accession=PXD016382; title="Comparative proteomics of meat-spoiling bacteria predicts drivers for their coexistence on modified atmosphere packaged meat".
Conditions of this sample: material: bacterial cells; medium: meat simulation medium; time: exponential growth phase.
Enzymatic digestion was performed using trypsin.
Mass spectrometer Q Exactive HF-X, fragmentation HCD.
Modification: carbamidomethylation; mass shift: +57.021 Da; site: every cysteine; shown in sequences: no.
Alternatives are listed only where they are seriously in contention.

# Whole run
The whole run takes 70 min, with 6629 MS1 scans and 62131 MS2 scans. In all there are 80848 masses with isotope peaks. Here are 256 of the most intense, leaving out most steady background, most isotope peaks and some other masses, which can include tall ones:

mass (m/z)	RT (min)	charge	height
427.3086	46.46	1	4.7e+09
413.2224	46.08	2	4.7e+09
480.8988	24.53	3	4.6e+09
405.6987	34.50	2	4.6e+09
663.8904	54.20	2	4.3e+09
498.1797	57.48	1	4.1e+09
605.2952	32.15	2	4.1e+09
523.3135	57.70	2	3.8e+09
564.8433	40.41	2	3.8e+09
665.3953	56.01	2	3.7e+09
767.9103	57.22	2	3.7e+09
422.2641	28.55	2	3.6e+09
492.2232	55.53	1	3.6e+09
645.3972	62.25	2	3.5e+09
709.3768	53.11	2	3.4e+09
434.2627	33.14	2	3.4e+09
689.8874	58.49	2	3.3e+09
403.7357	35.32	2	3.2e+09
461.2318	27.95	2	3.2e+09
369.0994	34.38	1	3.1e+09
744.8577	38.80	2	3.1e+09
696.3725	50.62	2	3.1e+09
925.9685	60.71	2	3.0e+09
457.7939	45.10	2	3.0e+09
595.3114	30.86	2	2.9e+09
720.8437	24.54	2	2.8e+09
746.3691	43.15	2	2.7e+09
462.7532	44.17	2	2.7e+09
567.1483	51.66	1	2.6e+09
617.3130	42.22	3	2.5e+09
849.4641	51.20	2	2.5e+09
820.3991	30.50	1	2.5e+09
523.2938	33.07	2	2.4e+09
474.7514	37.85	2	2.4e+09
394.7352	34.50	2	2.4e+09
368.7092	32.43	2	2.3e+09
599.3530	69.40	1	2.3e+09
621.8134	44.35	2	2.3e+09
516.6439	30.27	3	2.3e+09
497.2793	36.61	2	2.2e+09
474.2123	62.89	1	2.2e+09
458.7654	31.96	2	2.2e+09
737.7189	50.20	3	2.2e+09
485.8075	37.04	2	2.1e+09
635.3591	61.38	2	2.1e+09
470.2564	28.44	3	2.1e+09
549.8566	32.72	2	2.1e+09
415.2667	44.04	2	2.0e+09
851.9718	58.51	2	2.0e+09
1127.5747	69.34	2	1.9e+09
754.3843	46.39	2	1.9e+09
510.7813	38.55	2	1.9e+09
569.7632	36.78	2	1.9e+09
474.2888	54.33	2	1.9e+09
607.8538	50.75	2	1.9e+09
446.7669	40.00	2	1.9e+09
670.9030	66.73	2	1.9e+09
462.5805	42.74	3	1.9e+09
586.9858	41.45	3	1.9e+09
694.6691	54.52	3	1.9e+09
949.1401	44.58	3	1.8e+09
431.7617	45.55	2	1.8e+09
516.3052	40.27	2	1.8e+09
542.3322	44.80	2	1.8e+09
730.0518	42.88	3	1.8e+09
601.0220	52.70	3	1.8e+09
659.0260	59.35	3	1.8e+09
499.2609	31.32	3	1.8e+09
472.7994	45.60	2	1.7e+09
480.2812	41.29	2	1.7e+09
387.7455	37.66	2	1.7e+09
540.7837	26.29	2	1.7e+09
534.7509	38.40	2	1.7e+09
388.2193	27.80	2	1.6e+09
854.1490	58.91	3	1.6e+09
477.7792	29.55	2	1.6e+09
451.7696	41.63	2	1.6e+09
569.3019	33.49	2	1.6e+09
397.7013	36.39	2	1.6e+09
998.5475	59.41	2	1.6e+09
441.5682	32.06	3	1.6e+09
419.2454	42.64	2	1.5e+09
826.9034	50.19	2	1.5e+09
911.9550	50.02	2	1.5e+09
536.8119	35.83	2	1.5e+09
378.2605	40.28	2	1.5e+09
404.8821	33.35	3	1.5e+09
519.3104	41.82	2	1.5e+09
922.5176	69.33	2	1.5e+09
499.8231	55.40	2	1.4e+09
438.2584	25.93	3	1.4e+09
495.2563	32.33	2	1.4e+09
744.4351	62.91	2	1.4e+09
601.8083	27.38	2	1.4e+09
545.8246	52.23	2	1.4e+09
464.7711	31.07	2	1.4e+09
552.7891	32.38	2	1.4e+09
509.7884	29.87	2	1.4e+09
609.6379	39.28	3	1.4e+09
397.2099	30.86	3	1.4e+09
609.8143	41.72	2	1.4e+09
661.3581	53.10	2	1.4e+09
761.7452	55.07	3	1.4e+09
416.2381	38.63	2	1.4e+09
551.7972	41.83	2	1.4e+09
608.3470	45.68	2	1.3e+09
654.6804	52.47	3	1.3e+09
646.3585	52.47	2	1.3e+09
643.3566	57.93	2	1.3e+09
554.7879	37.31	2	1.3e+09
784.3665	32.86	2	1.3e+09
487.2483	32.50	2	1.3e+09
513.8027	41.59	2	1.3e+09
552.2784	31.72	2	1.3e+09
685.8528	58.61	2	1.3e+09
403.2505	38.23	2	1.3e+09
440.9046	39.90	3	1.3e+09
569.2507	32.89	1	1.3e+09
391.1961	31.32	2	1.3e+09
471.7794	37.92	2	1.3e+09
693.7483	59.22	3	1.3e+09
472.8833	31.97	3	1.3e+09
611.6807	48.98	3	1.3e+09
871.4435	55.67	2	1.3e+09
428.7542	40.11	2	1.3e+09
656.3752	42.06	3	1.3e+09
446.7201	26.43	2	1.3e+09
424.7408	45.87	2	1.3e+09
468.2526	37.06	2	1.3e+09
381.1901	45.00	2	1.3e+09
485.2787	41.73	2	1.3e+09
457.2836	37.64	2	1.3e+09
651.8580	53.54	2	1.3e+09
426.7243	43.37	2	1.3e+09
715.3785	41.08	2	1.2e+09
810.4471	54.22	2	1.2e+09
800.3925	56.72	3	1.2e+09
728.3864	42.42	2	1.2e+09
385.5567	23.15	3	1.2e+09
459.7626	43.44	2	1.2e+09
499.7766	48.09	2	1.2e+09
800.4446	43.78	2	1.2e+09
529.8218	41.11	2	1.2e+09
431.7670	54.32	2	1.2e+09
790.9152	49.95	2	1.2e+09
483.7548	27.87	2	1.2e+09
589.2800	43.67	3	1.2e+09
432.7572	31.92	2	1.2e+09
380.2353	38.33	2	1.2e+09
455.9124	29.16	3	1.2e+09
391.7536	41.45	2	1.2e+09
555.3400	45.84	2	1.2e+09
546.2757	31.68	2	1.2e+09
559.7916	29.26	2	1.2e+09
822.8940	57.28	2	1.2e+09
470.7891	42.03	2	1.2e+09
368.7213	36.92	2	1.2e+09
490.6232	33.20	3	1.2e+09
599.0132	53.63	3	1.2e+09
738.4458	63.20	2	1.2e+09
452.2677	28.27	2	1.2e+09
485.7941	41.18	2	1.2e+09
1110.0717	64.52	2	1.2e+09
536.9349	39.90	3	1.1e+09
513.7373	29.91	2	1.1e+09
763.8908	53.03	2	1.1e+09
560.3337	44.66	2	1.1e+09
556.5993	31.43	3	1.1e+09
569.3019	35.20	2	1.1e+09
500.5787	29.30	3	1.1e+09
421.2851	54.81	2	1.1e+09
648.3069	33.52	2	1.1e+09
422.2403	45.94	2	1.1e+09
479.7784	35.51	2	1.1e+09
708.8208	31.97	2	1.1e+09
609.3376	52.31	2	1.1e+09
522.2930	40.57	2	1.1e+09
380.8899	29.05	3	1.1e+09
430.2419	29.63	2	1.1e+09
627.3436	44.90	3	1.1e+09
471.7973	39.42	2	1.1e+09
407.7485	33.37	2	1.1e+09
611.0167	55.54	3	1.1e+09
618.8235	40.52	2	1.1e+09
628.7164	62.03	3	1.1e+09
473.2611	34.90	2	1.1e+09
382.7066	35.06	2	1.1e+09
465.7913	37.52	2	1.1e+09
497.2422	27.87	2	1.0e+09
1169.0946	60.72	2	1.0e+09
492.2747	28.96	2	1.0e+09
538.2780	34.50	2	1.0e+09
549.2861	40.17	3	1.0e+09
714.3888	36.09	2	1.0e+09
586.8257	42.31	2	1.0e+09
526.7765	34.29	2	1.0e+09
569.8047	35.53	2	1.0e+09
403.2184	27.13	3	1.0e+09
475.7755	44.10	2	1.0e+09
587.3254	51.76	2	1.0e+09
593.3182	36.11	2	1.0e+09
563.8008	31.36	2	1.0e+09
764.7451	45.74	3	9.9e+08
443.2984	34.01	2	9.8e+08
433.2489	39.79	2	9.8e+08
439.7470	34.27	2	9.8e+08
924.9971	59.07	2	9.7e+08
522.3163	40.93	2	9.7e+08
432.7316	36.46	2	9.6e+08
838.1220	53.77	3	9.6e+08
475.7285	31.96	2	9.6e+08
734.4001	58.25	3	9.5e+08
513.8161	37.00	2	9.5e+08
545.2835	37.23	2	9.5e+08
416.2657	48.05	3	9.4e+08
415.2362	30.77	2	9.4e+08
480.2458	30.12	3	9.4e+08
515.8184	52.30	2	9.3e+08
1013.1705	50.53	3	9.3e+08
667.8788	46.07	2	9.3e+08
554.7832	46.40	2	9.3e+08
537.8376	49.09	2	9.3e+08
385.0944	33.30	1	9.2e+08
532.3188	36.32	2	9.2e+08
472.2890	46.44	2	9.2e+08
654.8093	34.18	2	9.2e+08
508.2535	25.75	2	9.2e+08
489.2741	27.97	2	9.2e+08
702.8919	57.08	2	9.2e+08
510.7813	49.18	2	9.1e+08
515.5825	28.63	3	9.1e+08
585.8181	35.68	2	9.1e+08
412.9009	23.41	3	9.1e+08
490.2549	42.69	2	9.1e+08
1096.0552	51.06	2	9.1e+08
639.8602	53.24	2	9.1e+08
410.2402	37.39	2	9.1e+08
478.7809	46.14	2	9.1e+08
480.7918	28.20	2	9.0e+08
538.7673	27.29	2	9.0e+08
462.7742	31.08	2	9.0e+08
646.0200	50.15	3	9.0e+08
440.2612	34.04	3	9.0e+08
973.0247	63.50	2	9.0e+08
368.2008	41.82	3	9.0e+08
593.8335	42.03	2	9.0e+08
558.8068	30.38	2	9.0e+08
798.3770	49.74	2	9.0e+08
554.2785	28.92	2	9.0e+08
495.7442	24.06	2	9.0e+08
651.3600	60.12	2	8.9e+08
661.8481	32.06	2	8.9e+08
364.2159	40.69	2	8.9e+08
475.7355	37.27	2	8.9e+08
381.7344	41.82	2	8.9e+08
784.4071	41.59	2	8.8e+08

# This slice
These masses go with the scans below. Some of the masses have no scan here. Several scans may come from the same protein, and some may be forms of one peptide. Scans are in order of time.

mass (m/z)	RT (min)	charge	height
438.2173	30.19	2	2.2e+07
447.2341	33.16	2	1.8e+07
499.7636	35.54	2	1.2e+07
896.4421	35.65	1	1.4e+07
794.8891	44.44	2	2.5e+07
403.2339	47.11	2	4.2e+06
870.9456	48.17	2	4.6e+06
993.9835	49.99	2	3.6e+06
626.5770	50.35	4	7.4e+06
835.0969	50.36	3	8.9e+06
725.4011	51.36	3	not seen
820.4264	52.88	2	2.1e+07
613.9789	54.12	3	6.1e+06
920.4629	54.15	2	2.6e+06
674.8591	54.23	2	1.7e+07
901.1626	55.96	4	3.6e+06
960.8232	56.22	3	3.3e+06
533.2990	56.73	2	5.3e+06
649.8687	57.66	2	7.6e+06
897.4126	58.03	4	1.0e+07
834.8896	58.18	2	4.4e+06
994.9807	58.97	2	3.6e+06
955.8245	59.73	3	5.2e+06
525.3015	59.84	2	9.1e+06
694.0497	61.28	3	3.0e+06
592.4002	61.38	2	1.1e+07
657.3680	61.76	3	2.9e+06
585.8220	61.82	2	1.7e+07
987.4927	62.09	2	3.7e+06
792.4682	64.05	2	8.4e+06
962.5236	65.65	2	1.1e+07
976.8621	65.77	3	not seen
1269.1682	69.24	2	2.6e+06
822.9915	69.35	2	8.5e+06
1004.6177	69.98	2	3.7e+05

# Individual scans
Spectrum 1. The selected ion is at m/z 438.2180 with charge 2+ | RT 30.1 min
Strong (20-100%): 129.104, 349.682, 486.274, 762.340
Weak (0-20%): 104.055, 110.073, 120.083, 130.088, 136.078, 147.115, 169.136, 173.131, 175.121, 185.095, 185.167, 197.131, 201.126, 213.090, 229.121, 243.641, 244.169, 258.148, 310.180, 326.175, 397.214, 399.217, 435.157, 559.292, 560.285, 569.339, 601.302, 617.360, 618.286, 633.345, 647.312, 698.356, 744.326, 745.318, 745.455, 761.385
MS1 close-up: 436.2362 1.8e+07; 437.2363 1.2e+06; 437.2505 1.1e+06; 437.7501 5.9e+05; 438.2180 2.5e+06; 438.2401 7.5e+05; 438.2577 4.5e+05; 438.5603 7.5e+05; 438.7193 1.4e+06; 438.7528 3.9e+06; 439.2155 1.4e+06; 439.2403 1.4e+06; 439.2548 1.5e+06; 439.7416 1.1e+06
Interpreted peaks: -
Top hit: unassigned

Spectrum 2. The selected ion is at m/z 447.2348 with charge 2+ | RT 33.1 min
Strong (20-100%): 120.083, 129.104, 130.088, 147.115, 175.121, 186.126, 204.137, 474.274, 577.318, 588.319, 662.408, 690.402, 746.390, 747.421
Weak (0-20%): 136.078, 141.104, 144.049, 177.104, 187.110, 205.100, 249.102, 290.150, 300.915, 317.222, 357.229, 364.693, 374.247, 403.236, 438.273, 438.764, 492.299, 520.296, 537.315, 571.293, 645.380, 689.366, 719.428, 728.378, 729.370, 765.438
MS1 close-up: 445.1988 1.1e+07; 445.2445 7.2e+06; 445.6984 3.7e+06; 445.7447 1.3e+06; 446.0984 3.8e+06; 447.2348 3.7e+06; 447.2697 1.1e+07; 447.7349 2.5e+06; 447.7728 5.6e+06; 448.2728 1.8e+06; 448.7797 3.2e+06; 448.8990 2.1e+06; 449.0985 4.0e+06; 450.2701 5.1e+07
Interpreted peaks:
* 175.121 = y1 +R
* 290.150 = y2 +D
* 403.236 = y3 +I
* 474.274 = y4 +A
* 588.319 = y5 +N
* 689.366 = y6 +T
* 746.390 = y7 +G
* 205.100 = b2 +FG
* 571.293 = y5-NH3
* 728.378 = y7-H2O
* 729.370 = y7-NH3
* 364.693 = y7-H2O++
* 177.104 = a2
* 120.083 = immonium F
Top hit: FGTNAIDR
Estimated probability: 99%
Likely interfering peptide: RSIYGLGK/2 at m/z 447.27, with y1 147.115, y2 204.137, y3 317.222, b3 357.229, y4 374.247, b4 520.296, y5 537.315, b5 577.318, b6 690.402, b7 747.421

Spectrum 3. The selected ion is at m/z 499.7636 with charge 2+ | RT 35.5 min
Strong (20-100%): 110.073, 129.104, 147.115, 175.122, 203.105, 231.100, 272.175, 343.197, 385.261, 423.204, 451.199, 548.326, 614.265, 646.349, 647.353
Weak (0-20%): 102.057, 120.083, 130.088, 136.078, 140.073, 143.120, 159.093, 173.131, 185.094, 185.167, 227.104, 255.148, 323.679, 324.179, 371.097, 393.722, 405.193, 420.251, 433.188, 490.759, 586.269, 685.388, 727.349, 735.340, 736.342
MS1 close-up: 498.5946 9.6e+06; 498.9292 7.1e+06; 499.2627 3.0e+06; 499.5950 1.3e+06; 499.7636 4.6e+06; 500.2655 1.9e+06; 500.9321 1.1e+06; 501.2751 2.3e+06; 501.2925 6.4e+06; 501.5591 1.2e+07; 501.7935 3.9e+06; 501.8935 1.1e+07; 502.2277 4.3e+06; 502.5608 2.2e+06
Interpreted peaks:
* 175.122 = y1 +R
* 272.175 = y2 +P
* 385.261 = y3 +L
* 548.326 = y4 +Y
* 685.388 = y5 +H
* 343.197 = y5++
* 393.722 = y6++ +T
* 451.199 = b4
* 614.265 = b5 +Y
* 727.349 = b6 +L
* 255.148 = y2-NH3
* 433.188 = b4-H2O
* 185.094 = a2
* 423.204 = a4
* 586.269 = a5
* 490.759 = prec-H2O++
* 203.105 = TT internal
* 110.073 = immonium H
* 136.078 = immonium Y
Top hit: (pyro)-QTTHYLPR
Estimated probability: 99%

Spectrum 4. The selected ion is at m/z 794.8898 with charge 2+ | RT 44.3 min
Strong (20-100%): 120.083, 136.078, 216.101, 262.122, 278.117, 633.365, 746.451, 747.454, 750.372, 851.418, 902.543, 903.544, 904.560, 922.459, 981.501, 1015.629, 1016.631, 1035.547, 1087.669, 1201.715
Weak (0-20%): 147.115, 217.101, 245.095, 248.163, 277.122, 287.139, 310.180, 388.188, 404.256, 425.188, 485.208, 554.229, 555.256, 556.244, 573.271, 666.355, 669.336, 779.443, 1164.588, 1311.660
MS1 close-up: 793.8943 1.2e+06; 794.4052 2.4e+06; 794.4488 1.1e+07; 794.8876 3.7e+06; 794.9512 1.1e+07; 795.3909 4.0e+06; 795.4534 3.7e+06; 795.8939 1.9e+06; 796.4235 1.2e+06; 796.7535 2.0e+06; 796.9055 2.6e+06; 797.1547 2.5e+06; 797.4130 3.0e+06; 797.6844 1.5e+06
Interpreted peaks:
* 147.115 = y1 +K
* 248.163 = y2 +T
* 750.372 = y8
* 851.418 = y9 +T
* 922.459 = y10 +A
* 1035.547 = y11 +L
* 1164.588 = y12 +E
* 1311.660 = y13 +F
* 278.117 = b2 +YN
* 425.188 = b3 +F
* 554.229 = b4 +E
* 120.083 = immonium F
* 136.078 = immonium Y
Top hit: YNFELATGSSAAETK
Estimated probability: 99%

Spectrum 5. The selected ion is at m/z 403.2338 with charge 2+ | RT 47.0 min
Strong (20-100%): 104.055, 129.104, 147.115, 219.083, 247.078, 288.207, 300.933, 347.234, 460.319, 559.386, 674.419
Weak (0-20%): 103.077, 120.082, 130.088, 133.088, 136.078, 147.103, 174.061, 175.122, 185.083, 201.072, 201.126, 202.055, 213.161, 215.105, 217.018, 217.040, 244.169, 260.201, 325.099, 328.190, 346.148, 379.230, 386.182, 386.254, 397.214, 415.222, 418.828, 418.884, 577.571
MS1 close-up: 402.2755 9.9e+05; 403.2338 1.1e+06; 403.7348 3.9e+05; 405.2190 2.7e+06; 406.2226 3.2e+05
Interpreted peaks:
* 147.115 = y1 +K
* 260.201 = y2 +L
* 347.234 = y3 +S
* 460.319 = y4 +L
* 559.386 = y5 +V
* 674.419 = y6 +D
* 247.078 = b2 +MD
* 346.148 = b3 +V
* 129.104 = y1-H2O
* 130.088 = y1-NH3
* 219.083 = a2
* 201.126 = LS internal
* 213.161 = VL internal
* 215.105 = DV internal
* 328.190 = DVL internal
* 415.222 = DVLS internal
* 104.055 = immonium M
Top hit: MDVLSLK
Estimated probability: 99%

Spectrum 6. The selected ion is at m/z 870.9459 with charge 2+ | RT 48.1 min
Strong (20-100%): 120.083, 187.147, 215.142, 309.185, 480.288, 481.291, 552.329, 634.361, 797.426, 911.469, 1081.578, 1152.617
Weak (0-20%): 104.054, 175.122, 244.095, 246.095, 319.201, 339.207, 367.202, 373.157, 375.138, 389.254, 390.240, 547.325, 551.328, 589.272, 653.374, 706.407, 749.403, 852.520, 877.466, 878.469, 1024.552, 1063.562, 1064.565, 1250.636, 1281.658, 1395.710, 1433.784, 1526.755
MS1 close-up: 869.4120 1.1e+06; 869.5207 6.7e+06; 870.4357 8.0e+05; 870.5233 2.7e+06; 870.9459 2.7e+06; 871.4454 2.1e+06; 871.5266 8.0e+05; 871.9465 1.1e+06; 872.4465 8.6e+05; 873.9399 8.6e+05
Interpreted peaks:
* 175.122 = y1 +R
* 389.254 = y3 +TI
* 547.325 = y5 +SA
* 634.361 = y6 +S
* 797.426 = y7 +Y
* 911.469 = y8 +N
* 1024.552 = y9 +L
* 1081.578 = y10 +G
* 1152.617 = y11 +A
* 1281.658 = y12 +E
* 1395.710 = y13 +N
* 1526.755 = y14 +M
* 215.142 = b2 +TL
* 589.272 = b5 +MNE
* 1063.562 = y10-H2O
* 1064.565 = y10-NH3
* 187.147 = a2
* 244.095 = NE internal
* 246.095 = MN internal
* 375.138 = MNE internal
* 104.054 = immonium M
Top hit: TLMNEAGLNYSSATIR
Estimated probability: 99%

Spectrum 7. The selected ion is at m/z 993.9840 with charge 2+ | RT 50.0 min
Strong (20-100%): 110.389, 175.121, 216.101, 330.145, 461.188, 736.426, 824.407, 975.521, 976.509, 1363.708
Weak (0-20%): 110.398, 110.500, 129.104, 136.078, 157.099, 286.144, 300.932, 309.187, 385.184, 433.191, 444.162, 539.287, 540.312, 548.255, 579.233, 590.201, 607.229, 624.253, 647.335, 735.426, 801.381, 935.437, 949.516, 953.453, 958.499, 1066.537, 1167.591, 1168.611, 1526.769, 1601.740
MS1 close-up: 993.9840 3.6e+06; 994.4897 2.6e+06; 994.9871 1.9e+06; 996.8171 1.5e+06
Interpreted peaks:
* 539.287 = y4
* 824.407 = y7 +PGM
* 953.453 = y8 +E
* 1066.537 = y9 +I
* 1167.591 = y10 +T
* 1363.708 = y12 +PV
* 1526.769 = y13 +Y
* 216.101 = b2 +TN
* 330.145 = b3 +N
* 461.188 = b4 +M
* 624.253 = b5 +Y
* 129.104 = y1-H2O
* 935.437 = y8-H2O
* 444.162 = b4-NH3
* 607.229 = b5-NH3
* 433.191 = a4
* 540.312 = PVTIE internal
* 136.078 = immonium Y
Top hit: TNNMYPVTIEPGMYQTK
Estimated probability: 99%

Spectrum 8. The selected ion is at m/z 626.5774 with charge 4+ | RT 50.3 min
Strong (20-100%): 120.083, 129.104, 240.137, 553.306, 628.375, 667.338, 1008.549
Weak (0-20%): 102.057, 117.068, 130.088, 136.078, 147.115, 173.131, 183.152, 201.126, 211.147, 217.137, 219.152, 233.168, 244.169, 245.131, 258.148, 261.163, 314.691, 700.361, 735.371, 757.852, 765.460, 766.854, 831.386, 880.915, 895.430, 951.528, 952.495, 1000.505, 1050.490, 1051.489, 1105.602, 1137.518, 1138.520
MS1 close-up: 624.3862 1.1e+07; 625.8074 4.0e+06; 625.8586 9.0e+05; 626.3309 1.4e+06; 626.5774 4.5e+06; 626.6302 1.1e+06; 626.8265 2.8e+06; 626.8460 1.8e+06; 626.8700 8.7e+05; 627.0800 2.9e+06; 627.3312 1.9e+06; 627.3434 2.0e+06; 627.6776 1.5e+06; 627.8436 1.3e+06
Interpreted peaks:
* 147.115 = y1 +K
* 951.528 = y8
* 831.386 = y15++
* 895.430 = y16++ +K
* 1000.505 = y18++ +PL
* 667.338 = y18+++
* 700.361 = y19+++ +V
* 258.148 = b3 +GSL
* 129.104 = y1-H2O
* 130.088 = y1-NH3
* 240.137 = b3-H2O
* 117.068 = a2
* 102.057 = immonium E
* 120.083 = immonium F
* 136.078 = immonium Y
Top hit: GSLFVPLKGDNDGHDYIQSAIEK
Estimated probability: 90%

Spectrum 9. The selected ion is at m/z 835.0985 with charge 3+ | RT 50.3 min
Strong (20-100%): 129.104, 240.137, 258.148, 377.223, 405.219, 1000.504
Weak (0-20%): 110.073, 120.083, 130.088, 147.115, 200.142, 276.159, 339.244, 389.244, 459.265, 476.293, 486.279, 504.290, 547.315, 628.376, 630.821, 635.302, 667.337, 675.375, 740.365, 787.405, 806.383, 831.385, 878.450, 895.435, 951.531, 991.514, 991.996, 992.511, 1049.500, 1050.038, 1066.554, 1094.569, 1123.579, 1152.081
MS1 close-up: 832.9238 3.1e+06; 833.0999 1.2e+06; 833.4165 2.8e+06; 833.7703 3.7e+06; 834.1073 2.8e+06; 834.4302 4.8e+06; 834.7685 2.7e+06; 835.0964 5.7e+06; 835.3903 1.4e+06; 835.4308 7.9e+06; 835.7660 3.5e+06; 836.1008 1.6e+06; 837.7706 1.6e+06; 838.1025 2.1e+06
The same neutral mass as scan 8, in a different charge state and at about the same time. Shared peaks include scan 8's b3, y1, y8, y15++, y16++ and y18++.
Interpreted peaks:
* 147.115 = y1 +K
* 276.159 = y2 +E
* 389.244 = y3 +I
* 547.315 = y5 +SA
* 675.375 = y6 +Q
* 951.531 = y8 +YI
* 1066.554 = y9 +D
* 630.821 = y11++ +GH
* 831.385 = y15++
* 895.435 = y16++ +K
* 1000.504 = y18++ +PL
* 1050.038 = y19++ +V
* 1123.579 = y20++ +F
* 258.148 = b3 +GSL
* 405.219 = b4 +F
* 504.290 = b5 +V
* 129.104 = y1-H2O
* 130.088 = y1-NH3
* 991.996 = y18-NH3++
* 240.137 = b3-H2O
* 486.279 = b5-H2O
* 377.223 = a4
* 476.293 = a5
* 339.244 = PLK internal
* 110.073 = immonium H
* 120.083 = immonium F
Top hit: GSLFVPLKGDNDGHDYIQSAIEK
Estimated probability: 99%

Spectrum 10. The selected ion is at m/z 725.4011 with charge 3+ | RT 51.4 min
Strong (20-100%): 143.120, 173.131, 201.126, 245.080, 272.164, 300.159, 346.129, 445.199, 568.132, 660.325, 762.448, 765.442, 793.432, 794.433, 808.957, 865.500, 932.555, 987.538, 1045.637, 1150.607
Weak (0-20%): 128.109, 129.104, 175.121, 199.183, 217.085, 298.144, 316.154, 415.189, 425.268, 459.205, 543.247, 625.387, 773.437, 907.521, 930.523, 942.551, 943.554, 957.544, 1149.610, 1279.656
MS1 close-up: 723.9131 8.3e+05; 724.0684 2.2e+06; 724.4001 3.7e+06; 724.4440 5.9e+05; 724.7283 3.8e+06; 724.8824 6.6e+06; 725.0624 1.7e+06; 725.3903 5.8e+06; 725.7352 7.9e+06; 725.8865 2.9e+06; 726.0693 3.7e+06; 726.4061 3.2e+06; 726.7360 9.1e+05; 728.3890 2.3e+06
Interpreted peaks:
* 175.121 = y1 +R
* 425.268 = y3 +HL
* 625.387 = y5 +SI
* 762.448 = y6 +H
* 932.555 = y8 +GI
* 1045.637 = y9 +L
* 793.432 = y15-NH3++
Top hit: ITDEISGDNAILGIHSIHLR
Estimated probability: 90%

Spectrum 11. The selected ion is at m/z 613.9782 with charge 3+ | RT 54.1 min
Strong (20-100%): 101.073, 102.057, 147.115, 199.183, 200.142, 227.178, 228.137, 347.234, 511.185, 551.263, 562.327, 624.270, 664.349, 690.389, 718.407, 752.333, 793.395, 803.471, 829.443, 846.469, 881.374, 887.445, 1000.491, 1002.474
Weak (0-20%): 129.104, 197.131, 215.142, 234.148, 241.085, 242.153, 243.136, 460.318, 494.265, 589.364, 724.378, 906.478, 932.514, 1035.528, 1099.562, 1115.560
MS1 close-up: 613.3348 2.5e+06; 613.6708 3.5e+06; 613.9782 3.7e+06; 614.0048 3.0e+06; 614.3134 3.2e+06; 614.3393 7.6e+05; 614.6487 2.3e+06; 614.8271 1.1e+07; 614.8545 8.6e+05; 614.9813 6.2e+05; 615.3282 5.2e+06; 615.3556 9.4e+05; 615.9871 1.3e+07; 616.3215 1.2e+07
Interpreted peaks:
* 147.115 = y1 +K
* 347.234 = y3 +SL
* 460.318 = y4 +I
* 589.364 = y5 +E
* 718.407 = y6 +E
* 846.469 = y7 +Q
* 511.185 = b4
* 624.270 = b5 +L
* 752.333 = b6 +Q
* 881.374 = b7 +E
* 129.104 = y1-H2O
* 829.443 = y7-NH3
* 101.073 = immonium Q
* 102.057 = immonium E
Top hit: DEHELQEIQEEISLK
Estimated probability: 99%
Likely interfering peptide: IIDYMVAEFK/2 at m/z 614.83, with b2 227.178, y4 494.265, y6 724.378, y7 887.445, y8 1002.474, y9 1115.560

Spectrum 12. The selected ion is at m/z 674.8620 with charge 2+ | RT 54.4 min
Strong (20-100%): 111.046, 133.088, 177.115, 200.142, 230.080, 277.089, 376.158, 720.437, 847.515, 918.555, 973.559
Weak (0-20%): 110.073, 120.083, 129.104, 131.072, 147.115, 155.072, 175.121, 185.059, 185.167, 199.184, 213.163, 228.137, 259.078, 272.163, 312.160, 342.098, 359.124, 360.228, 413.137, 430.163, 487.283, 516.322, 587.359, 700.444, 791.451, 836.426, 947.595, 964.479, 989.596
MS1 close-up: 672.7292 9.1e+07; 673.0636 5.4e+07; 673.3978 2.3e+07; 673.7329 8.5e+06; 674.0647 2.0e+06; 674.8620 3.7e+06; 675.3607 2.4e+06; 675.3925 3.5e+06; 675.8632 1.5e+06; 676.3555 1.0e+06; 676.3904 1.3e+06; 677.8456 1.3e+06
Interpreted peaks:
* 147.115 = y1 +K
* 360.228 = y4 +AAA
* 516.322 = y6 +GV
* 587.359 = y7 +A
* 700.444 = y8 +L
* 847.515 = y9 +F
* 918.555 = y10 +A
* 989.596 = y11 +A
* 230.080 = b2 +DN
* 359.124 = b3 +E
* 430.163 = b4 +A
* 129.104 = y1-H2O
* 200.142 = y2-H2O
* 272.163 = y3-NH3
* 342.098 = b3-NH3
* 413.137 = b4-NH3
* 228.137 = AGV internal
* 120.083 = immonium F
Top hit: DNEAAFLAGVAAAK selected as M+1
Estimated probability: 90%

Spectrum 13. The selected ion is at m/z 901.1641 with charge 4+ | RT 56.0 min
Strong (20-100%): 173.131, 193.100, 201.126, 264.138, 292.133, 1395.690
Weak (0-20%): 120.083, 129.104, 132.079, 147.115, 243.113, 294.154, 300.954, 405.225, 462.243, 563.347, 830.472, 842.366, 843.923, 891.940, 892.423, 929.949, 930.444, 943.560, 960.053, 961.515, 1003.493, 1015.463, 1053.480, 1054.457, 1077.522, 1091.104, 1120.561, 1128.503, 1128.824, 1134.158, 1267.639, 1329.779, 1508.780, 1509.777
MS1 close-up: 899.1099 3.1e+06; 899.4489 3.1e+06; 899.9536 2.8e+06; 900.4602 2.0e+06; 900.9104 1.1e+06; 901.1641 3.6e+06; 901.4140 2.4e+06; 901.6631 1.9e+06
Interpreted peaks:
* 147.115 = y1 +K
* 294.154 = y2 +M(ox)
* 843.923 = y15++
* 929.949 = y17++ +GD
* 1003.493 = y18++ +F
* 201.126 = b2 +TV
* 129.104 = y1-H2O
* 173.131 = a2
* 120.083 = immonium F
* 930.444 = y17++ isotope
Top hit: TVNQDDNEMYHTFFGDTAGRPGTEFTVFEM(ox)K selected as M+1
Estimated probability: 55%

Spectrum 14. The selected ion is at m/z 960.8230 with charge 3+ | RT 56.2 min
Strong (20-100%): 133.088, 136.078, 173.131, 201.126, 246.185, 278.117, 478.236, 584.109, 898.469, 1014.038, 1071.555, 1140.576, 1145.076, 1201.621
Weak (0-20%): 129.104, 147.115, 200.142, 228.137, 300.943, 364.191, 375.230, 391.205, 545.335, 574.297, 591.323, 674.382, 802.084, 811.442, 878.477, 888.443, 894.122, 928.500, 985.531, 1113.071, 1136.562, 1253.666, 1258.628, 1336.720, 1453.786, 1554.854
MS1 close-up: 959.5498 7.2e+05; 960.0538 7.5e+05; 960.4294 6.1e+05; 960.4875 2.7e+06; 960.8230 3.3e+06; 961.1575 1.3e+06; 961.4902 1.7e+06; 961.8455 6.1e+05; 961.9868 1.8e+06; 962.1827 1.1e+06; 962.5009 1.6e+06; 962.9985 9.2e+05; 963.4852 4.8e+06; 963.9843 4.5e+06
Interpreted peaks:
* 147.115 = y1 +K
* 246.185 = y2 +V
* 375.230 = y3 +E
* 545.335 = y5 +GI
* 674.382 = y6 +E
* 811.442 = y7 +H
* 898.469 = y8 +S
* 1140.576 = y10 +NQ
* 1253.666 = y11 +I
* 1453.786 = y13 +SL
* 1554.854 = y14 +T
* 928.500 = y17++ +TSL
* 985.531 = y18++ +N
* 1014.038 = y19++ +G
* 1071.555 = y20++ +D
* 1145.076 = y21++ +M(ox)
* 1201.621 = y22++ +L
* 1258.628 = y23++ +N
* 201.126 = b2 +SI
* 364.191 = b3 +Y
* 478.236 = b4 +N
* 591.323 = b5 +L
* 129.104 = y1-H2O
* 1113.071 = y21-CH4SO++
* 1136.562 = y21-NH3++
* 574.297 = b5-NH3
* 173.131 = a2
* 200.142 = NL-CO internal
* 228.137 = NL internal
* 278.117 = YN internal
* 391.205 = IYN internal
* 136.078 = immonium Y
Top hit: SIYNLM(ox)DGNTSLTSLINQSHEGIEVK selected as M+1
Estimated probability: 99%

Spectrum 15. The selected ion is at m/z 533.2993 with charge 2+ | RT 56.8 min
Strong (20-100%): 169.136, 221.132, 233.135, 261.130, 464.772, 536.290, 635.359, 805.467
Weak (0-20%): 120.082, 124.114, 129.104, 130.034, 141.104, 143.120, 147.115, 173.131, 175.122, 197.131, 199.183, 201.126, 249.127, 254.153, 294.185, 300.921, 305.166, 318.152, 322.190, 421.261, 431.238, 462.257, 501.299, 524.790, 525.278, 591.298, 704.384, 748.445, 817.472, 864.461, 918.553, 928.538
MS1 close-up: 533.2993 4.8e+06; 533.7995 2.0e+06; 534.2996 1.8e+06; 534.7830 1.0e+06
Interpreted peaks:
* 175.122 = y1 +R
* 322.190 = y2 +F
* 421.261 = y3 +V
* 536.290 = y4 +D
* 635.359 = y5 +V
* 748.445 = y6 +L
* 805.467 = y7 +G
* 918.553 = y8 +I
* 261.130 = b2 +M(ox)I
* 318.152 = b3 +G
* 431.238 = b4 +L
* 305.166 = y2-NH3
* 197.131 = b2-CH4SO
* 254.153 = b3-CH4SO
* 233.135 = a2
* 501.299 = prec-CH4SO++
* 524.790 = prec-NH3++
* 120.082 = immonium F
Top hit: M(ox)IGLVDVFR
Estimated probability: 99%

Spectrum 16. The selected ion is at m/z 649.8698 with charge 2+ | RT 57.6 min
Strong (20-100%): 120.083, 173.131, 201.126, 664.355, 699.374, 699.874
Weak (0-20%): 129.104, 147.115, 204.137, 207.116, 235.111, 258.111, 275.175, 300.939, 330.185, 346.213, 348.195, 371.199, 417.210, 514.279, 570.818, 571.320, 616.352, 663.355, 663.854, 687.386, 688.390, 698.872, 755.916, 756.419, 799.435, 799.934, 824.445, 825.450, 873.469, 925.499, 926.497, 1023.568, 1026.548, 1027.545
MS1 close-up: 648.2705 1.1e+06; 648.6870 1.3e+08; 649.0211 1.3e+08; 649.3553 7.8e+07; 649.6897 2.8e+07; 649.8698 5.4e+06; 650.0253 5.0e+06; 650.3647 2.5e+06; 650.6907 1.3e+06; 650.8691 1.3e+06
Interpreted peaks:
* 147.115 = y1 +K
* 1023.568 = y8
* 129.104 = y1-H2O
* 120.083 = immonium F
Top hit: KFFDWTLLTK
Estimated probability: 60%

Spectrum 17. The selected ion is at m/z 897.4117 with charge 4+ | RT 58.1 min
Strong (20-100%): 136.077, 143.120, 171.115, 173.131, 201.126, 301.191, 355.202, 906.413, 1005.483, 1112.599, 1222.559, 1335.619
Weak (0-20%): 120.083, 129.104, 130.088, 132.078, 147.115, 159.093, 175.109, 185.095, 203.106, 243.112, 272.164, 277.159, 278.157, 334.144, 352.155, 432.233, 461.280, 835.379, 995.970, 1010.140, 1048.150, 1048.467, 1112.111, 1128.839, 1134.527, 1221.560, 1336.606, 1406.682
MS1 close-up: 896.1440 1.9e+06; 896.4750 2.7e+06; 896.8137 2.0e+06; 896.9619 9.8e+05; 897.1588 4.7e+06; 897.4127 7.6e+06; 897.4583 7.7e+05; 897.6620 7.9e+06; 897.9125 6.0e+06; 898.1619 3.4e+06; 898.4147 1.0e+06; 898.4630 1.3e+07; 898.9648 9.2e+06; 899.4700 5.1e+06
Interpreted peaks:
* 147.115 = y1 +K
* 278.157 = y2 +M
* 1128.839 = y29+++
* 201.126 = b2 +TV
* 130.088 = y1-NH3
* 173.131 = a2
* 120.083 = immonium F
* 136.077 = immonium Y
Top hit: TVNQDDNEMYHTFFGDTAGRPGTEFTVFEMK selected as M+2
Estimated probability: 35%
Next best: TVNQDDN(deam)EMYHTFFGDTAGRPGTEFTVFEMK selected as M+1, probability 5%; TVN(deam)QDDNEMYHTFFGDTAGRPGTEFTVFEMK selected as M+1, probability 5%

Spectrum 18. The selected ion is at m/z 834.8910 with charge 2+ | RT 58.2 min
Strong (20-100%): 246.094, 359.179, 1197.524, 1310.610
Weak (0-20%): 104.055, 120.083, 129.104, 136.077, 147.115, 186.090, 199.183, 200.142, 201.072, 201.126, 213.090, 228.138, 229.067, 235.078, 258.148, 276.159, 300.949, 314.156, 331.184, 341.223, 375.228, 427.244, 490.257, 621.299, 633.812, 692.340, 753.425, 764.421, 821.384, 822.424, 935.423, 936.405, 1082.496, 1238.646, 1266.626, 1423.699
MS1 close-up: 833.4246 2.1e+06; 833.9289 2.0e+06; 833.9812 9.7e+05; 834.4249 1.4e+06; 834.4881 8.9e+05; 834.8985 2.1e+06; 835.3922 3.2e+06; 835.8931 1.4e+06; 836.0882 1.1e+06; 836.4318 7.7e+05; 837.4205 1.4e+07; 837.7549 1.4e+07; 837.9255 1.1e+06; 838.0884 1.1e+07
Interpreted peaks:
* 147.115 = y1 +K
* 276.159 = y2 +E
* 375.228 = y3 +V
* 490.257 = y4 +D
* 621.299 = y5 +M
* 692.340 = y6 +A
* 821.384 = y7 +E
* 935.423 = y8 +N
* 1082.496 = y9 +F
* 1197.524 = y10 +D
* 1310.610 = y11 +L
* 1423.699 = y12 +I
* 246.094 = b2 +MN
* 359.179 = b3 +I
* 129.104 = y1-H2O
* 258.148 = y2-H2O
* 229.067 = b2-NH3
* 331.184 = a3
* 200.142 = NI-CO internal
* 228.138 = NI internal
* 341.223 = NIL internal
* 104.055 = immonium M
* 120.083 = immonium F
Top hit: MNILDFNEAMDVEK
Estimated probability: 90%

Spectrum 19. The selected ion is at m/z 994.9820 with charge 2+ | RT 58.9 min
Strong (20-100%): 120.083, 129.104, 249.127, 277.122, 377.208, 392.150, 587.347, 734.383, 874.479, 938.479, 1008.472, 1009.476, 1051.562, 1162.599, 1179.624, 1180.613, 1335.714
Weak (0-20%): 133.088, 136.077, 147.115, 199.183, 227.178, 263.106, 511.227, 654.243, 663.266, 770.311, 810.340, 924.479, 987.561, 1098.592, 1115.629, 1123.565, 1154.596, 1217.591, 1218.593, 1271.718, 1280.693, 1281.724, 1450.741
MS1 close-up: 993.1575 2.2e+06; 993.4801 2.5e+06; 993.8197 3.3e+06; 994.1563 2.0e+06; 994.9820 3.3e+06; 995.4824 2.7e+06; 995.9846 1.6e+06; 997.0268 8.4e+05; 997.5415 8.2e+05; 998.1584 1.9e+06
Interpreted peaks:
* 147.115 = y1 +K
* 377.208 = y3 +TE
* 587.347 = y5 +PL
* 734.383 = y6 +M(ox)
* 938.479 = y8 +GF
* 1051.562 = y9 +L
* 1179.624 = y10 +Q
* 1335.714 = y12 +GV
* 1450.741 = y13 +D
* 277.122 = b2 +FE
* 392.150 = b3 +D
* 654.243 = b5 +FD
* 810.340 = b7 +GV
* 129.104 = y1-H2O
* 874.479 = y8-CH4SO
* 987.561 = y9-CH4SO
* 1115.629 = y10-CH4SO
* 1162.599 = y10-NH3
* 1271.718 = y12-CH4SO
* 249.127 = a2
* 263.106 = DF internal
* 120.083 = immonium F
Top hit: FEDFDGVQLGFM(ox)PLTEK
Estimated probability: 99%

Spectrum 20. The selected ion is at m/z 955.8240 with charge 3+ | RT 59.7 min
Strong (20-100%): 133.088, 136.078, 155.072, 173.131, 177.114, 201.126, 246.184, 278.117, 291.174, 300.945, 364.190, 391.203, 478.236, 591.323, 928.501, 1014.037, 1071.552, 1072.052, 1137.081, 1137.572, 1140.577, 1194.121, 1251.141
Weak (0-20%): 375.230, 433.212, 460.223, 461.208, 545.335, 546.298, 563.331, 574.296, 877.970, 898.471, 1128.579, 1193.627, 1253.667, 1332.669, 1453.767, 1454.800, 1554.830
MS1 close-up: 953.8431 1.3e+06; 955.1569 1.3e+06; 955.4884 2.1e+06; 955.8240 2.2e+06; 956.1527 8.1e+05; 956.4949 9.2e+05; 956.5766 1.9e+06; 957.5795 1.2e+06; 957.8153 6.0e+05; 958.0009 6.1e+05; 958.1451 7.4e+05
Interpreted peaks:
* 246.184 = y2 +VK
* 375.230 = y3 +E
* 545.335 = y5 +GI
* 898.471 = y8 +SHE
* 1140.577 = y10 +NQ
* 1253.667 = y11 +I
* 1453.767 = y13 +SL
* 1554.830 = y14 +T
* 877.970 = y16++ +SL
* 928.501 = y17++ +T
* 1014.037 = y19++ +GN
* 1071.552 = y20++ +D
* 1137.081 = y21++ +M
* 1193.627 = y22++ +L
* 201.126 = b2 +SI
* 364.190 = b3 +Y
* 478.236 = b4 +N
* 591.323 = b5 +L
* 460.223 = b4-H2O
* 461.208 = b4-NH3
* 574.296 = b5-NH3
* 173.131 = a2
* 278.117 = YN internal
* 391.203 = IYN internal
* 136.078 = immonium Y
* 1072.052 = y20++ isotope
* 1194.121 = y22++ isotope
Top hit: SIYNLMDGNTSLTSLINQSHEGIEVK selected as M+2
Estimated probability: 98%

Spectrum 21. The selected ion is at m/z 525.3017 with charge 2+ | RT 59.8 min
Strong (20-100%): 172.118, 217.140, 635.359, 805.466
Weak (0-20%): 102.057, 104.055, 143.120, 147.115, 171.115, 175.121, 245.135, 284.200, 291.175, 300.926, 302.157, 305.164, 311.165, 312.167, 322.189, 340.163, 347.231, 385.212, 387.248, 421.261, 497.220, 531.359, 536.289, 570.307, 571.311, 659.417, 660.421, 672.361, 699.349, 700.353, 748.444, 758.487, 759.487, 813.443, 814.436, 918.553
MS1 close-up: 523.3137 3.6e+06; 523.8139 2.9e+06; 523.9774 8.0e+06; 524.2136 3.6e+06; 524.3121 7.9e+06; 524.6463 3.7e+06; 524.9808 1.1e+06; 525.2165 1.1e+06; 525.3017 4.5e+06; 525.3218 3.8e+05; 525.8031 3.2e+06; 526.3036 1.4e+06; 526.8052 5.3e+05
Relative to scan 15, this peptide measures about 16.00 Da lighter. Recurring here: scan 15's y1, y2, y3, y4, y5, y6, y7 and y8. Moved by the same mass: that scan's b2 to 245.135, b3 to 302.157.
Interpreted peaks:
* 175.121 = y1 +R
* 322.189 = y2 +F
* 421.261 = y3 +V
* 536.289 = y4 +D
* 635.359 = y5 +V
* 748.444 = y6 +L
* 805.466 = y7 +G
* 918.553 = y8 +I
* 245.135 = b2 +MI
* 302.157 = b3 +G
* 305.164 = y2-NH3
* 217.140 = a2
* 143.120 = IG-CO internal
* 171.115 = IG internal
* 284.200 = IGL internal
* 385.212 = GLVD internal
* 104.055 = immonium M
Top hit: MIGLVDVFR
Estimated probability: 99%
Likely interfering peptide: RDALNEIVQALTVK/3 at m/z 523.98, with y1 147.115, y3 347.231, y5 531.359, b5 570.307, y6 659.417, b6 699.349, y7 758.487

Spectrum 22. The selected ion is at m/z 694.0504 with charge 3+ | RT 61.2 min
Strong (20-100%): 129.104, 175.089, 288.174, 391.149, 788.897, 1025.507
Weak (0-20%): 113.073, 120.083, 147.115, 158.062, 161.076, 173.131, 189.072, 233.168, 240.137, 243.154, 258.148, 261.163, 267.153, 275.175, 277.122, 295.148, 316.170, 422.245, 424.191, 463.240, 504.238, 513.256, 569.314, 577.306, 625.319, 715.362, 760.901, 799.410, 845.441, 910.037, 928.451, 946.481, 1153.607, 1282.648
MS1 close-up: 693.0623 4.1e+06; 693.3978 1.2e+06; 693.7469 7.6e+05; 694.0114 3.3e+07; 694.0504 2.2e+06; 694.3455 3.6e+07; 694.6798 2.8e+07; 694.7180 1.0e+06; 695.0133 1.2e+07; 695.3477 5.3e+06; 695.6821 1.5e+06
Interpreted peaks:
* 760.901 = y12++
* 173.131 = a2
* 120.083 = immonium F
Top hit: TVFLVPSEESLIFWEKR
Estimated probability: 55%

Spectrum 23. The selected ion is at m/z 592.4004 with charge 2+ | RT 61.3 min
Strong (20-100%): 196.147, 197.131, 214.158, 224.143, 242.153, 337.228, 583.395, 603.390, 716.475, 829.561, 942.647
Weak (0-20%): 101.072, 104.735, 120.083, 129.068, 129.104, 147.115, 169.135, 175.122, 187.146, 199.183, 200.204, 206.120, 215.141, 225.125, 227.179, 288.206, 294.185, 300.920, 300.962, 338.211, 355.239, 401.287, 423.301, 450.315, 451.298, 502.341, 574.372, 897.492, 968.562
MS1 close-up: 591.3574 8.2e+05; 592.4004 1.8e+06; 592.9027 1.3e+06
Interpreted peaks:
* 175.122 = y1 +R
* 288.206 = y2 +I
* 502.341 = y4 +TI
* 603.390 = y5 +T
* 716.475 = y6 +L
* 829.561 = y7 +I
* 942.647 = y8 +L
* 242.153 = b2 +QI
* 355.239 = b3 +L
* 224.143 = b2-H2O
* 225.125 = b2-NH3
* 337.228 = b3-H2O
* 338.211 = b3-NH3
* 450.315 = b4-H2O
* 451.298 = b4-NH3
* 101.072 = a1
* 214.158 = a2
* 583.395 = prec-H2O++
* 187.146 = LT-CO internal
* 197.131 = LT-H2O internal
* 199.183 = IL-CO internal
* 215.141 = LT internal
* 227.179 = IL internal
Top hit: QILILTTIIR
Estimated probability: 99%

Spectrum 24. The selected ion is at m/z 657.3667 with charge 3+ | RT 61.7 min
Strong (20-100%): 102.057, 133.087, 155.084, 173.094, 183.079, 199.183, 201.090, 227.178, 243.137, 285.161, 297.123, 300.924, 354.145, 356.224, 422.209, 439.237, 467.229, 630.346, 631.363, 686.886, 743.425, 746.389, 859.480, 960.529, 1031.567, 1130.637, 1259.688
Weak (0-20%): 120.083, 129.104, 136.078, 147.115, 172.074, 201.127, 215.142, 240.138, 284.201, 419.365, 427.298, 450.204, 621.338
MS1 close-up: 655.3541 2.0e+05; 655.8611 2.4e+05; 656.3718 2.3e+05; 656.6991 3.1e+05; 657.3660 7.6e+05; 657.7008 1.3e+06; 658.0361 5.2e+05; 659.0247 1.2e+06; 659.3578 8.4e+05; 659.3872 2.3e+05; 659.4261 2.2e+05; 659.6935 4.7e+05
Interpreted peaks:
* 147.115 = y1 +K
* 631.363 = y5
* 746.389 = y6 +D
* 859.480 = y7 +L
* 960.529 = y8 +T
* 1031.567 = y9 +A
* 1130.637 = y10 +V
* 1259.688 = y11 +E
* 630.346 = y11++
* 686.886 = y12++ +I
* 743.425 = y13++ +L
* 201.090 = b2 +EA
* 129.104 = y1-H2O
* 621.338 = y11-H2O++
* 183.079 = b2-H2O
* 297.123 = b3-H2O
* 354.145 = b4-H2O
* 467.229 = b5-H2O
* 102.057 = a1
* 173.094 = a2
* 172.074 = NG internal
* 199.183 = IL-CO internal
* 215.142 = TL internal
* 227.178 = IL internal
* 243.137 = IE internal
* 284.201 = GIL internal
* 285.161 = NGI internal
* 356.224 = LIE internal
* 120.083 = immonium F
Top hit: EANGILIEVATLDTHFVK
Estimated probability: 99%

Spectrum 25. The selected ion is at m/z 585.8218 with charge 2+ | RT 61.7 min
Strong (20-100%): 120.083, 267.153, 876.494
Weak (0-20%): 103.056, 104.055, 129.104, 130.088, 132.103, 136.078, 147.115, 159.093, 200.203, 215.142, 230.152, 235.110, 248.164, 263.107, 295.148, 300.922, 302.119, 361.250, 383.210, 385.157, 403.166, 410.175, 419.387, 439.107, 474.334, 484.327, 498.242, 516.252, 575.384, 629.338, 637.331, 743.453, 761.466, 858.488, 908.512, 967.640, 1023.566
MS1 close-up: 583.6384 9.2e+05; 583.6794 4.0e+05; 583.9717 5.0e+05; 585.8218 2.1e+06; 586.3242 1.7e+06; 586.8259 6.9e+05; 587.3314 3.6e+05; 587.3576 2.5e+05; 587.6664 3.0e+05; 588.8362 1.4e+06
Interpreted peaks:
* 147.115 = y1 +K
* 248.164 = y2 +T
* 361.250 = y3 +L
* 474.334 = y4 +L
* 575.384 = y5 +T
* 761.466 = y6 +W
* 876.494 = y7 +D
* 1023.566 = y8 +F
* 295.148 = b2 +FF
* 410.175 = b3 +D
* 129.104 = y1-H2O
* 130.088 = y1-NH3
* 230.152 = y2-H2O
* 743.453 = y6-H2O
* 858.488 = y7-H2O
* 267.153 = a2
* 215.142 = TL internal
* 235.110 = FD-CO internal
* 263.107 = FD internal
* 302.119 = DW internal
* 385.157 = DWT-H2O internal
* 403.166 = DWT internal
* 516.252 = DWTL internal
* 120.083 = immonium F
* 159.093 = immonium W
Top hit: FFDWTLLTK
Estimated probability: 99%

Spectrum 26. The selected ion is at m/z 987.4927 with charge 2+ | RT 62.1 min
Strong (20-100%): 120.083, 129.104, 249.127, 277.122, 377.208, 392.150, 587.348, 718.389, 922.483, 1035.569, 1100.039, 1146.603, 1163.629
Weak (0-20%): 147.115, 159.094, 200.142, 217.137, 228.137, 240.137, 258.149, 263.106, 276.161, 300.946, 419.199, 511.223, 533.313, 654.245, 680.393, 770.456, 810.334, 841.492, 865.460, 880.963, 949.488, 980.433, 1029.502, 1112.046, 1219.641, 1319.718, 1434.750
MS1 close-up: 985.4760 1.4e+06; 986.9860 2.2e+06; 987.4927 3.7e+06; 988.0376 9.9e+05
Interpreted peaks:
* 147.115 = y1 +K
* 276.161 = y2 +E
* 377.208 = y3 +T
* 587.348 = y5 +PL
* 718.389 = y6 +M
* 865.460 = y7 +F
* 922.483 = y8 +G
* 1035.569 = y9 +L
* 1163.629 = y10 +Q
* 1319.718 = y12 +GV
* 1434.750 = y13 +D
* 277.122 = b2 +FE
* 392.150 = b3 +D
* 654.245 = b5 +FD
* 810.334 = b7 +GV
* 129.104 = y1-H2O
* 258.149 = y2-H2O
* 1146.603 = y10-NH3
* 249.127 = a2
* 200.142 = VQ-CO internal
* 228.137 = VQ internal
* 263.106 = DF internal
* 419.199 = FDGV internal
* 120.083 = immonium F
Top hit: FEDFDGVQLGFMPLTEK selected as M+1
Estimated probability: 99%

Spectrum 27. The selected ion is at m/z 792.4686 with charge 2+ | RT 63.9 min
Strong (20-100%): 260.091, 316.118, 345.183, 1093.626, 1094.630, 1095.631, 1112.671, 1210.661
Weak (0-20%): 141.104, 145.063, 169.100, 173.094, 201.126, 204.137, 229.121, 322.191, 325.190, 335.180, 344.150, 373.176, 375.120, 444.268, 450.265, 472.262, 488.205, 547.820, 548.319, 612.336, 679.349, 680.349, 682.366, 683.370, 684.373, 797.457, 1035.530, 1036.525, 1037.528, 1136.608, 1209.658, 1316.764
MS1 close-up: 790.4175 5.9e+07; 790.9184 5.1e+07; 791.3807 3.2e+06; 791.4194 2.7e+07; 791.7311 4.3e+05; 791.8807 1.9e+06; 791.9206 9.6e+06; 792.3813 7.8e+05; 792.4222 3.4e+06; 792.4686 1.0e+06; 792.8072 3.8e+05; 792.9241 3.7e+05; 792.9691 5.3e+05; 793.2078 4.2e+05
Interpreted peaks:
* 1112.671 = y10
* 1316.764 = y12 +GF
* 169.100 = b2 +AP
* 325.190 = b4 +VG
* 472.262 = b5 +F
* 450.265 = y8-NH3++
* 141.104 = a2
* 444.268 = a5
* 344.150 = VED internal
Top hit: APVGFPVLVVEDTLK
Estimated probability: 90%

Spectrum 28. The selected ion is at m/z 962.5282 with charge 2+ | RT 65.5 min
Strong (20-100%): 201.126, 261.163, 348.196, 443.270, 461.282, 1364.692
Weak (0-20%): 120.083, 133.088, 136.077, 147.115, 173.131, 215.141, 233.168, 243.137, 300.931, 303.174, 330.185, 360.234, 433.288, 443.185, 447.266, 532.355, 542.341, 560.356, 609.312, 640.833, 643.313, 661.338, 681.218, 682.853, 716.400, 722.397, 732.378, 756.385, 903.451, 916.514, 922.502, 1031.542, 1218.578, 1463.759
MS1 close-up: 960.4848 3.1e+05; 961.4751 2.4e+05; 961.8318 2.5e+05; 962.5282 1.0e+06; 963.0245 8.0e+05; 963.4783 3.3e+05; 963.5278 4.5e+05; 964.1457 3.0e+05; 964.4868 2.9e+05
Interpreted peaks:
* 147.115 = y1 +K
* 609.312 = y4 +FWE
* 722.397 = y5 +I
* 1364.692 = y11
* 682.853 = y11++
* 1463.759 = y12 +V
* 732.378 = y12++
* 201.126 = b2 +TV
* 348.196 = b3 +F
* 461.282 = b4 +L
* 560.356 = b5 +V
* 330.185 = b3-H2O
* 443.270 = b4-H2O
* 542.341 = b5-H2O
* 173.131 = a2
* 433.288 = a4
* 532.355 = a5
* 233.168 = FL-CO internal
* 261.163 = FL internal
* 360.234 = VFL internal
* 443.185 = PSEE internal
* 120.083 = immonium F
Top hit: TVFLVPSEESLIFWEK
Estimated probability: 90%

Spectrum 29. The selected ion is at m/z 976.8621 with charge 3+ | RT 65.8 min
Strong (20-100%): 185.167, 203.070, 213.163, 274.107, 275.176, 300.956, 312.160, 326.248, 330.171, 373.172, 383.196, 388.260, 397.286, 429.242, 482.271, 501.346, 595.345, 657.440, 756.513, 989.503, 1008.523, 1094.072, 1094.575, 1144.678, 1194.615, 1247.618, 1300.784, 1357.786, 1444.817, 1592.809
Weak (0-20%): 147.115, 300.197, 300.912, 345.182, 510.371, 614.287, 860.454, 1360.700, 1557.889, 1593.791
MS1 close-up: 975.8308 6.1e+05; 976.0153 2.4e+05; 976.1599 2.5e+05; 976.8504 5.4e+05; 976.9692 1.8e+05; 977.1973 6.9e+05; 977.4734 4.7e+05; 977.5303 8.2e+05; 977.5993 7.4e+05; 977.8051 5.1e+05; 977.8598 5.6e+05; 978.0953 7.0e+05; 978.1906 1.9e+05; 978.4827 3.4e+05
Interpreted peaks:
* 1247.618 = y11
* 1360.700 = y12 +I
* 1592.809 = y14 +TM
* 1094.072 = y20++
* 213.163 = b2 +VL
* 300.197 = b3 +S
* 429.242 = b4 +E
* 595.345 = b6-H2O
* 185.167 = a2
* 274.107 = GES internal
* 312.160 = PDV internal
* 330.171 = LSE internal
* 383.196 = PDVA internal
* 482.271 = PDVAV internal
* 1094.575 = y20++ isotope
Top hit: VLSELAEPDVAVITMIGESHIEYLGSR
Estimated probability: 60%

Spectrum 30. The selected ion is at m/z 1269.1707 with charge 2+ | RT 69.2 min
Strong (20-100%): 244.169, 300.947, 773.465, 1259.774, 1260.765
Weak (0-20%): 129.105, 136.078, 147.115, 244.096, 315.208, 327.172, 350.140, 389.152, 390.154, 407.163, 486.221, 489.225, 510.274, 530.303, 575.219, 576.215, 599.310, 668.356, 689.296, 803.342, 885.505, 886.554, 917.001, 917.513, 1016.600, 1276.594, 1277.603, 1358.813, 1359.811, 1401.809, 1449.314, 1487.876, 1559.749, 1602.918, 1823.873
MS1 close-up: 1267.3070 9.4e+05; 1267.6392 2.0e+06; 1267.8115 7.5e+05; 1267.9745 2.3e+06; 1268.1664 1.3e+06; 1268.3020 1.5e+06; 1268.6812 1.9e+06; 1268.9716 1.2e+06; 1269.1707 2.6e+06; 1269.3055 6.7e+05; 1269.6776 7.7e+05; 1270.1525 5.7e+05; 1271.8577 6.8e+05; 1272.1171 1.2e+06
Interpreted peaks:
* 147.115 = y1 +K
* 244.169 = y2 +P
* 315.208 = y3 +A
* 773.465 = y7
* 886.554 = y8 +L
* 1259.774 = y11 +PLY
* 1487.876 = y13 +Q(deam)V
* 1602.918 = y14 +D
* 244.096 = b2 +EN
* 407.163 = b3 +Y
* 129.105 = y1-H2O
* 389.152 = b3-H2O
* 575.219 = b5-H2O
* 689.296 = b6-NH3
* 803.342 = b7-H2O
* 350.140 = YEG internal
* 530.303 = PTFLA internal
* 136.078 = immonium Y
Top hit: ENYEGLDLDQ(deam)VPLYLPTFLAPK selected as M+1
Estimated probability: 75%
Next best: ENYEGLDLDQVPLYLPTFLAPK selected as M+2, probability 15%

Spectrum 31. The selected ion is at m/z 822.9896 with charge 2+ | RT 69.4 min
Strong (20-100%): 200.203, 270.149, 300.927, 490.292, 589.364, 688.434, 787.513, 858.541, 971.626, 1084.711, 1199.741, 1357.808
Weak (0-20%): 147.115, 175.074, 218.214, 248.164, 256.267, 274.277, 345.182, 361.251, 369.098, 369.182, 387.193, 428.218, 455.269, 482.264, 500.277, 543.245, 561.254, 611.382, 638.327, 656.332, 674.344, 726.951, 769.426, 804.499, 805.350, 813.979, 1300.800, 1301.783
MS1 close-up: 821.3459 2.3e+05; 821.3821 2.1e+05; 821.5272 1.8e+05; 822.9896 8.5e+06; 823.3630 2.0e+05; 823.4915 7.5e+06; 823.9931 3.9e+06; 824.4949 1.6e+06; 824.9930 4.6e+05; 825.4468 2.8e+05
Interpreted peaks:
* 147.115 = y1 +K
* 248.164 = y2 +T
* 361.251 = y3 +L
* 490.292 = y4 +E
* 589.364 = y5 +V
* 688.434 = y6 +V
* 858.541 = y8 +AV
* 971.626 = y9 +L
* 1084.711 = y10 +L
* 1199.741 = y11 +D
* 1300.800 = y12 +T
* 1357.808 = y13 +G
* 175.074 = b2 +SS
* 345.182 = b4 +LG
* 561.254 = b6 +TD
* 674.344 = b7 +L
* 726.951 = y14-H2O++
* 270.149 = b3-H2O
* 428.218 = b5-H2O
* 543.245 = b6-H2O
* 656.332 = b7-H2O
* 769.426 = b8-H2O
* 813.979 = prec-H2O++
* 387.193 = LGTD internal
Top hit: SSLGTDLLAVVVELTK
Estimated probability: 99%

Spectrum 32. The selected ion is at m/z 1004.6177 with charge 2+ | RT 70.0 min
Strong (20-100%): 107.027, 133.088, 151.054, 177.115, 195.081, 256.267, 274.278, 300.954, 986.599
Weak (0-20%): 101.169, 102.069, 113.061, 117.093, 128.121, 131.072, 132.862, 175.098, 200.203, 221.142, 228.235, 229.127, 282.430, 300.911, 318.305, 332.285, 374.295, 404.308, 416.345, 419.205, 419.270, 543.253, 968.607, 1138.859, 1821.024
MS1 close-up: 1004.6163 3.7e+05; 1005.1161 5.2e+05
Interpreted peaks: -
Top hit: unidentified

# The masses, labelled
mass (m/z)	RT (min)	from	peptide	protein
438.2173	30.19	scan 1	unlabelled	-
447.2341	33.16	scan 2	FGTNAIDR	VOC family protein (A0AAW9JZM9)
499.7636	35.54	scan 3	(pyro)-QTTHYLPR	VOC family protein (A0AAW9JZM9)
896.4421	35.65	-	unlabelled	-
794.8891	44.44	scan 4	YNFELATGSSAAETK	DUF1149 family protein (A0AAW9JY84)
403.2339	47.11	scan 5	MDVLSLK	murF
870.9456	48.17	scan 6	TLMNEAGLNYSSATIR	hrcA
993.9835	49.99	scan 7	TNNMYPVTIEPGMYQTK	murF
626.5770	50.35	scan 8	GSLFVPLKGDNDGHDYIQSAIEK	murF
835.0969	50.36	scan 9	GSLFVPLKGDNDGHDYIQSAIEK	murF
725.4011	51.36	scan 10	ITDEISGDNAILGIHSIHLR	VOC family protein (A0AAW9JZM9)
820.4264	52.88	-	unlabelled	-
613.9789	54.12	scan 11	DEHELQEIQEEISLK	VOC family protein (A0AAW9JZM9)
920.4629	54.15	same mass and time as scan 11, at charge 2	DEHELQEIQEEISLK	VOC family protein (A0AAW9JZM9)
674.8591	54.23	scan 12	DNEAAFLAGVAAAK selected as M+1	BMP family protein (A0AAW9JUP6)
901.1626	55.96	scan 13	TVNQDDNEMYHTFFGDTAGRPGTEFTVFEM(ox)K selected as M+1 (uncertain)	VOC family protein (A0AAW9JZM9), if the peptide is right
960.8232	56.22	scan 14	SIYNLM(ox)DGNTSLTSLINQSHEGIEVK selected as M+1	hrcA
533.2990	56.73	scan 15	M(ox)IGLVDVFR	hrcA
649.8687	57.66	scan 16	KFFDWTLLTK (uncertain)	VOC family protein (A0AAW9JZM9), if the peptide is right
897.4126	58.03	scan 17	TVNQDDNEMYHTFFGDTAGRPGTEFTVFEMK selected as M+2 (only a guess)	VOC family protein (A0AAW9JZM9), if the peptide is right
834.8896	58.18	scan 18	MNILDFNEAMDVEK	hrcA
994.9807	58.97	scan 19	FEDFDGVQLGFM(ox)PLTEK	VOC family protein (A0AAW9JZM9)
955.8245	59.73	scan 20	SIYNLMDGNTSLTSLINQSHEGIEVK selected as M+2	hrcA
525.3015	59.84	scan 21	MIGLVDVFR	hrcA
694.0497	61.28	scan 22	TVFLVPSEESLIFWEKR (uncertain)	VOC family protein (A0AAW9JZM9), if the peptide is right
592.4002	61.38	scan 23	QILILTTIIR	hrcA
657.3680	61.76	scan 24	EANGILIEVATLDTHFVK	VOC family protein (A0AAW9JZM9)
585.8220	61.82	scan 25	FFDWTLLTK	VOC family protein (A0AAW9JZM9)
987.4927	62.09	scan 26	FEDFDGVQLGFMPLTEK selected as M+1	VOC family protein (A0AAW9JZM9)
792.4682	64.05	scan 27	APVGFPVLVVEDTLK	murF
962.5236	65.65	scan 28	TVFLVPSEESLIFWEK	VOC family protein (A0AAW9JZM9)
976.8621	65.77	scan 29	VLSELAEPDVAVITMIGESHIEYLGSR (uncertain)	murF, if the peptide is right
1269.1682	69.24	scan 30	ENYEGLDLDQ(deam)VPLYLPTFLAPK selected as M+1 (uncertain)	VOC family protein (A0AAW9JZM9)
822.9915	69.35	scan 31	SSLGTDLLAVVVELTK	murF
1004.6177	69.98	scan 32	unlabelled	-

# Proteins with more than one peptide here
- Scans 2, 3, 10, 11, 19, 24, 25, 26, 28 and 30: 9 peptides of VOC family protein (RAK27_09740, A0AAW9JZM9). These scans cover residues 72-95, 118-162, 176-184, 233-247 and 267-306 of its 324 residues. Scans 13, 16, 17 and 22 may belong here too.
- Scans 5, 7, 8, 9, 27 and 31: 5 peptides of UDP-N-acetylmuramoyl-tripeptide--D-alanyl-D-alanine ligase (murF, A0AAW9K2V8). These scans cover residues 1-7, 40-62, 76-90, 249-265 and 443-458 of its 458 residues. Scan 29 may belong here too.
- Scans 6, 14, 15, 18, 20, 21 and 23: 5 peptides of Heat-inducible transcription repressor HrcA (hrcA, A0AAW9K404). These scans cover residues 6-15, 28-43, 237-250, 253-278 and 321-329 of its 345 residues.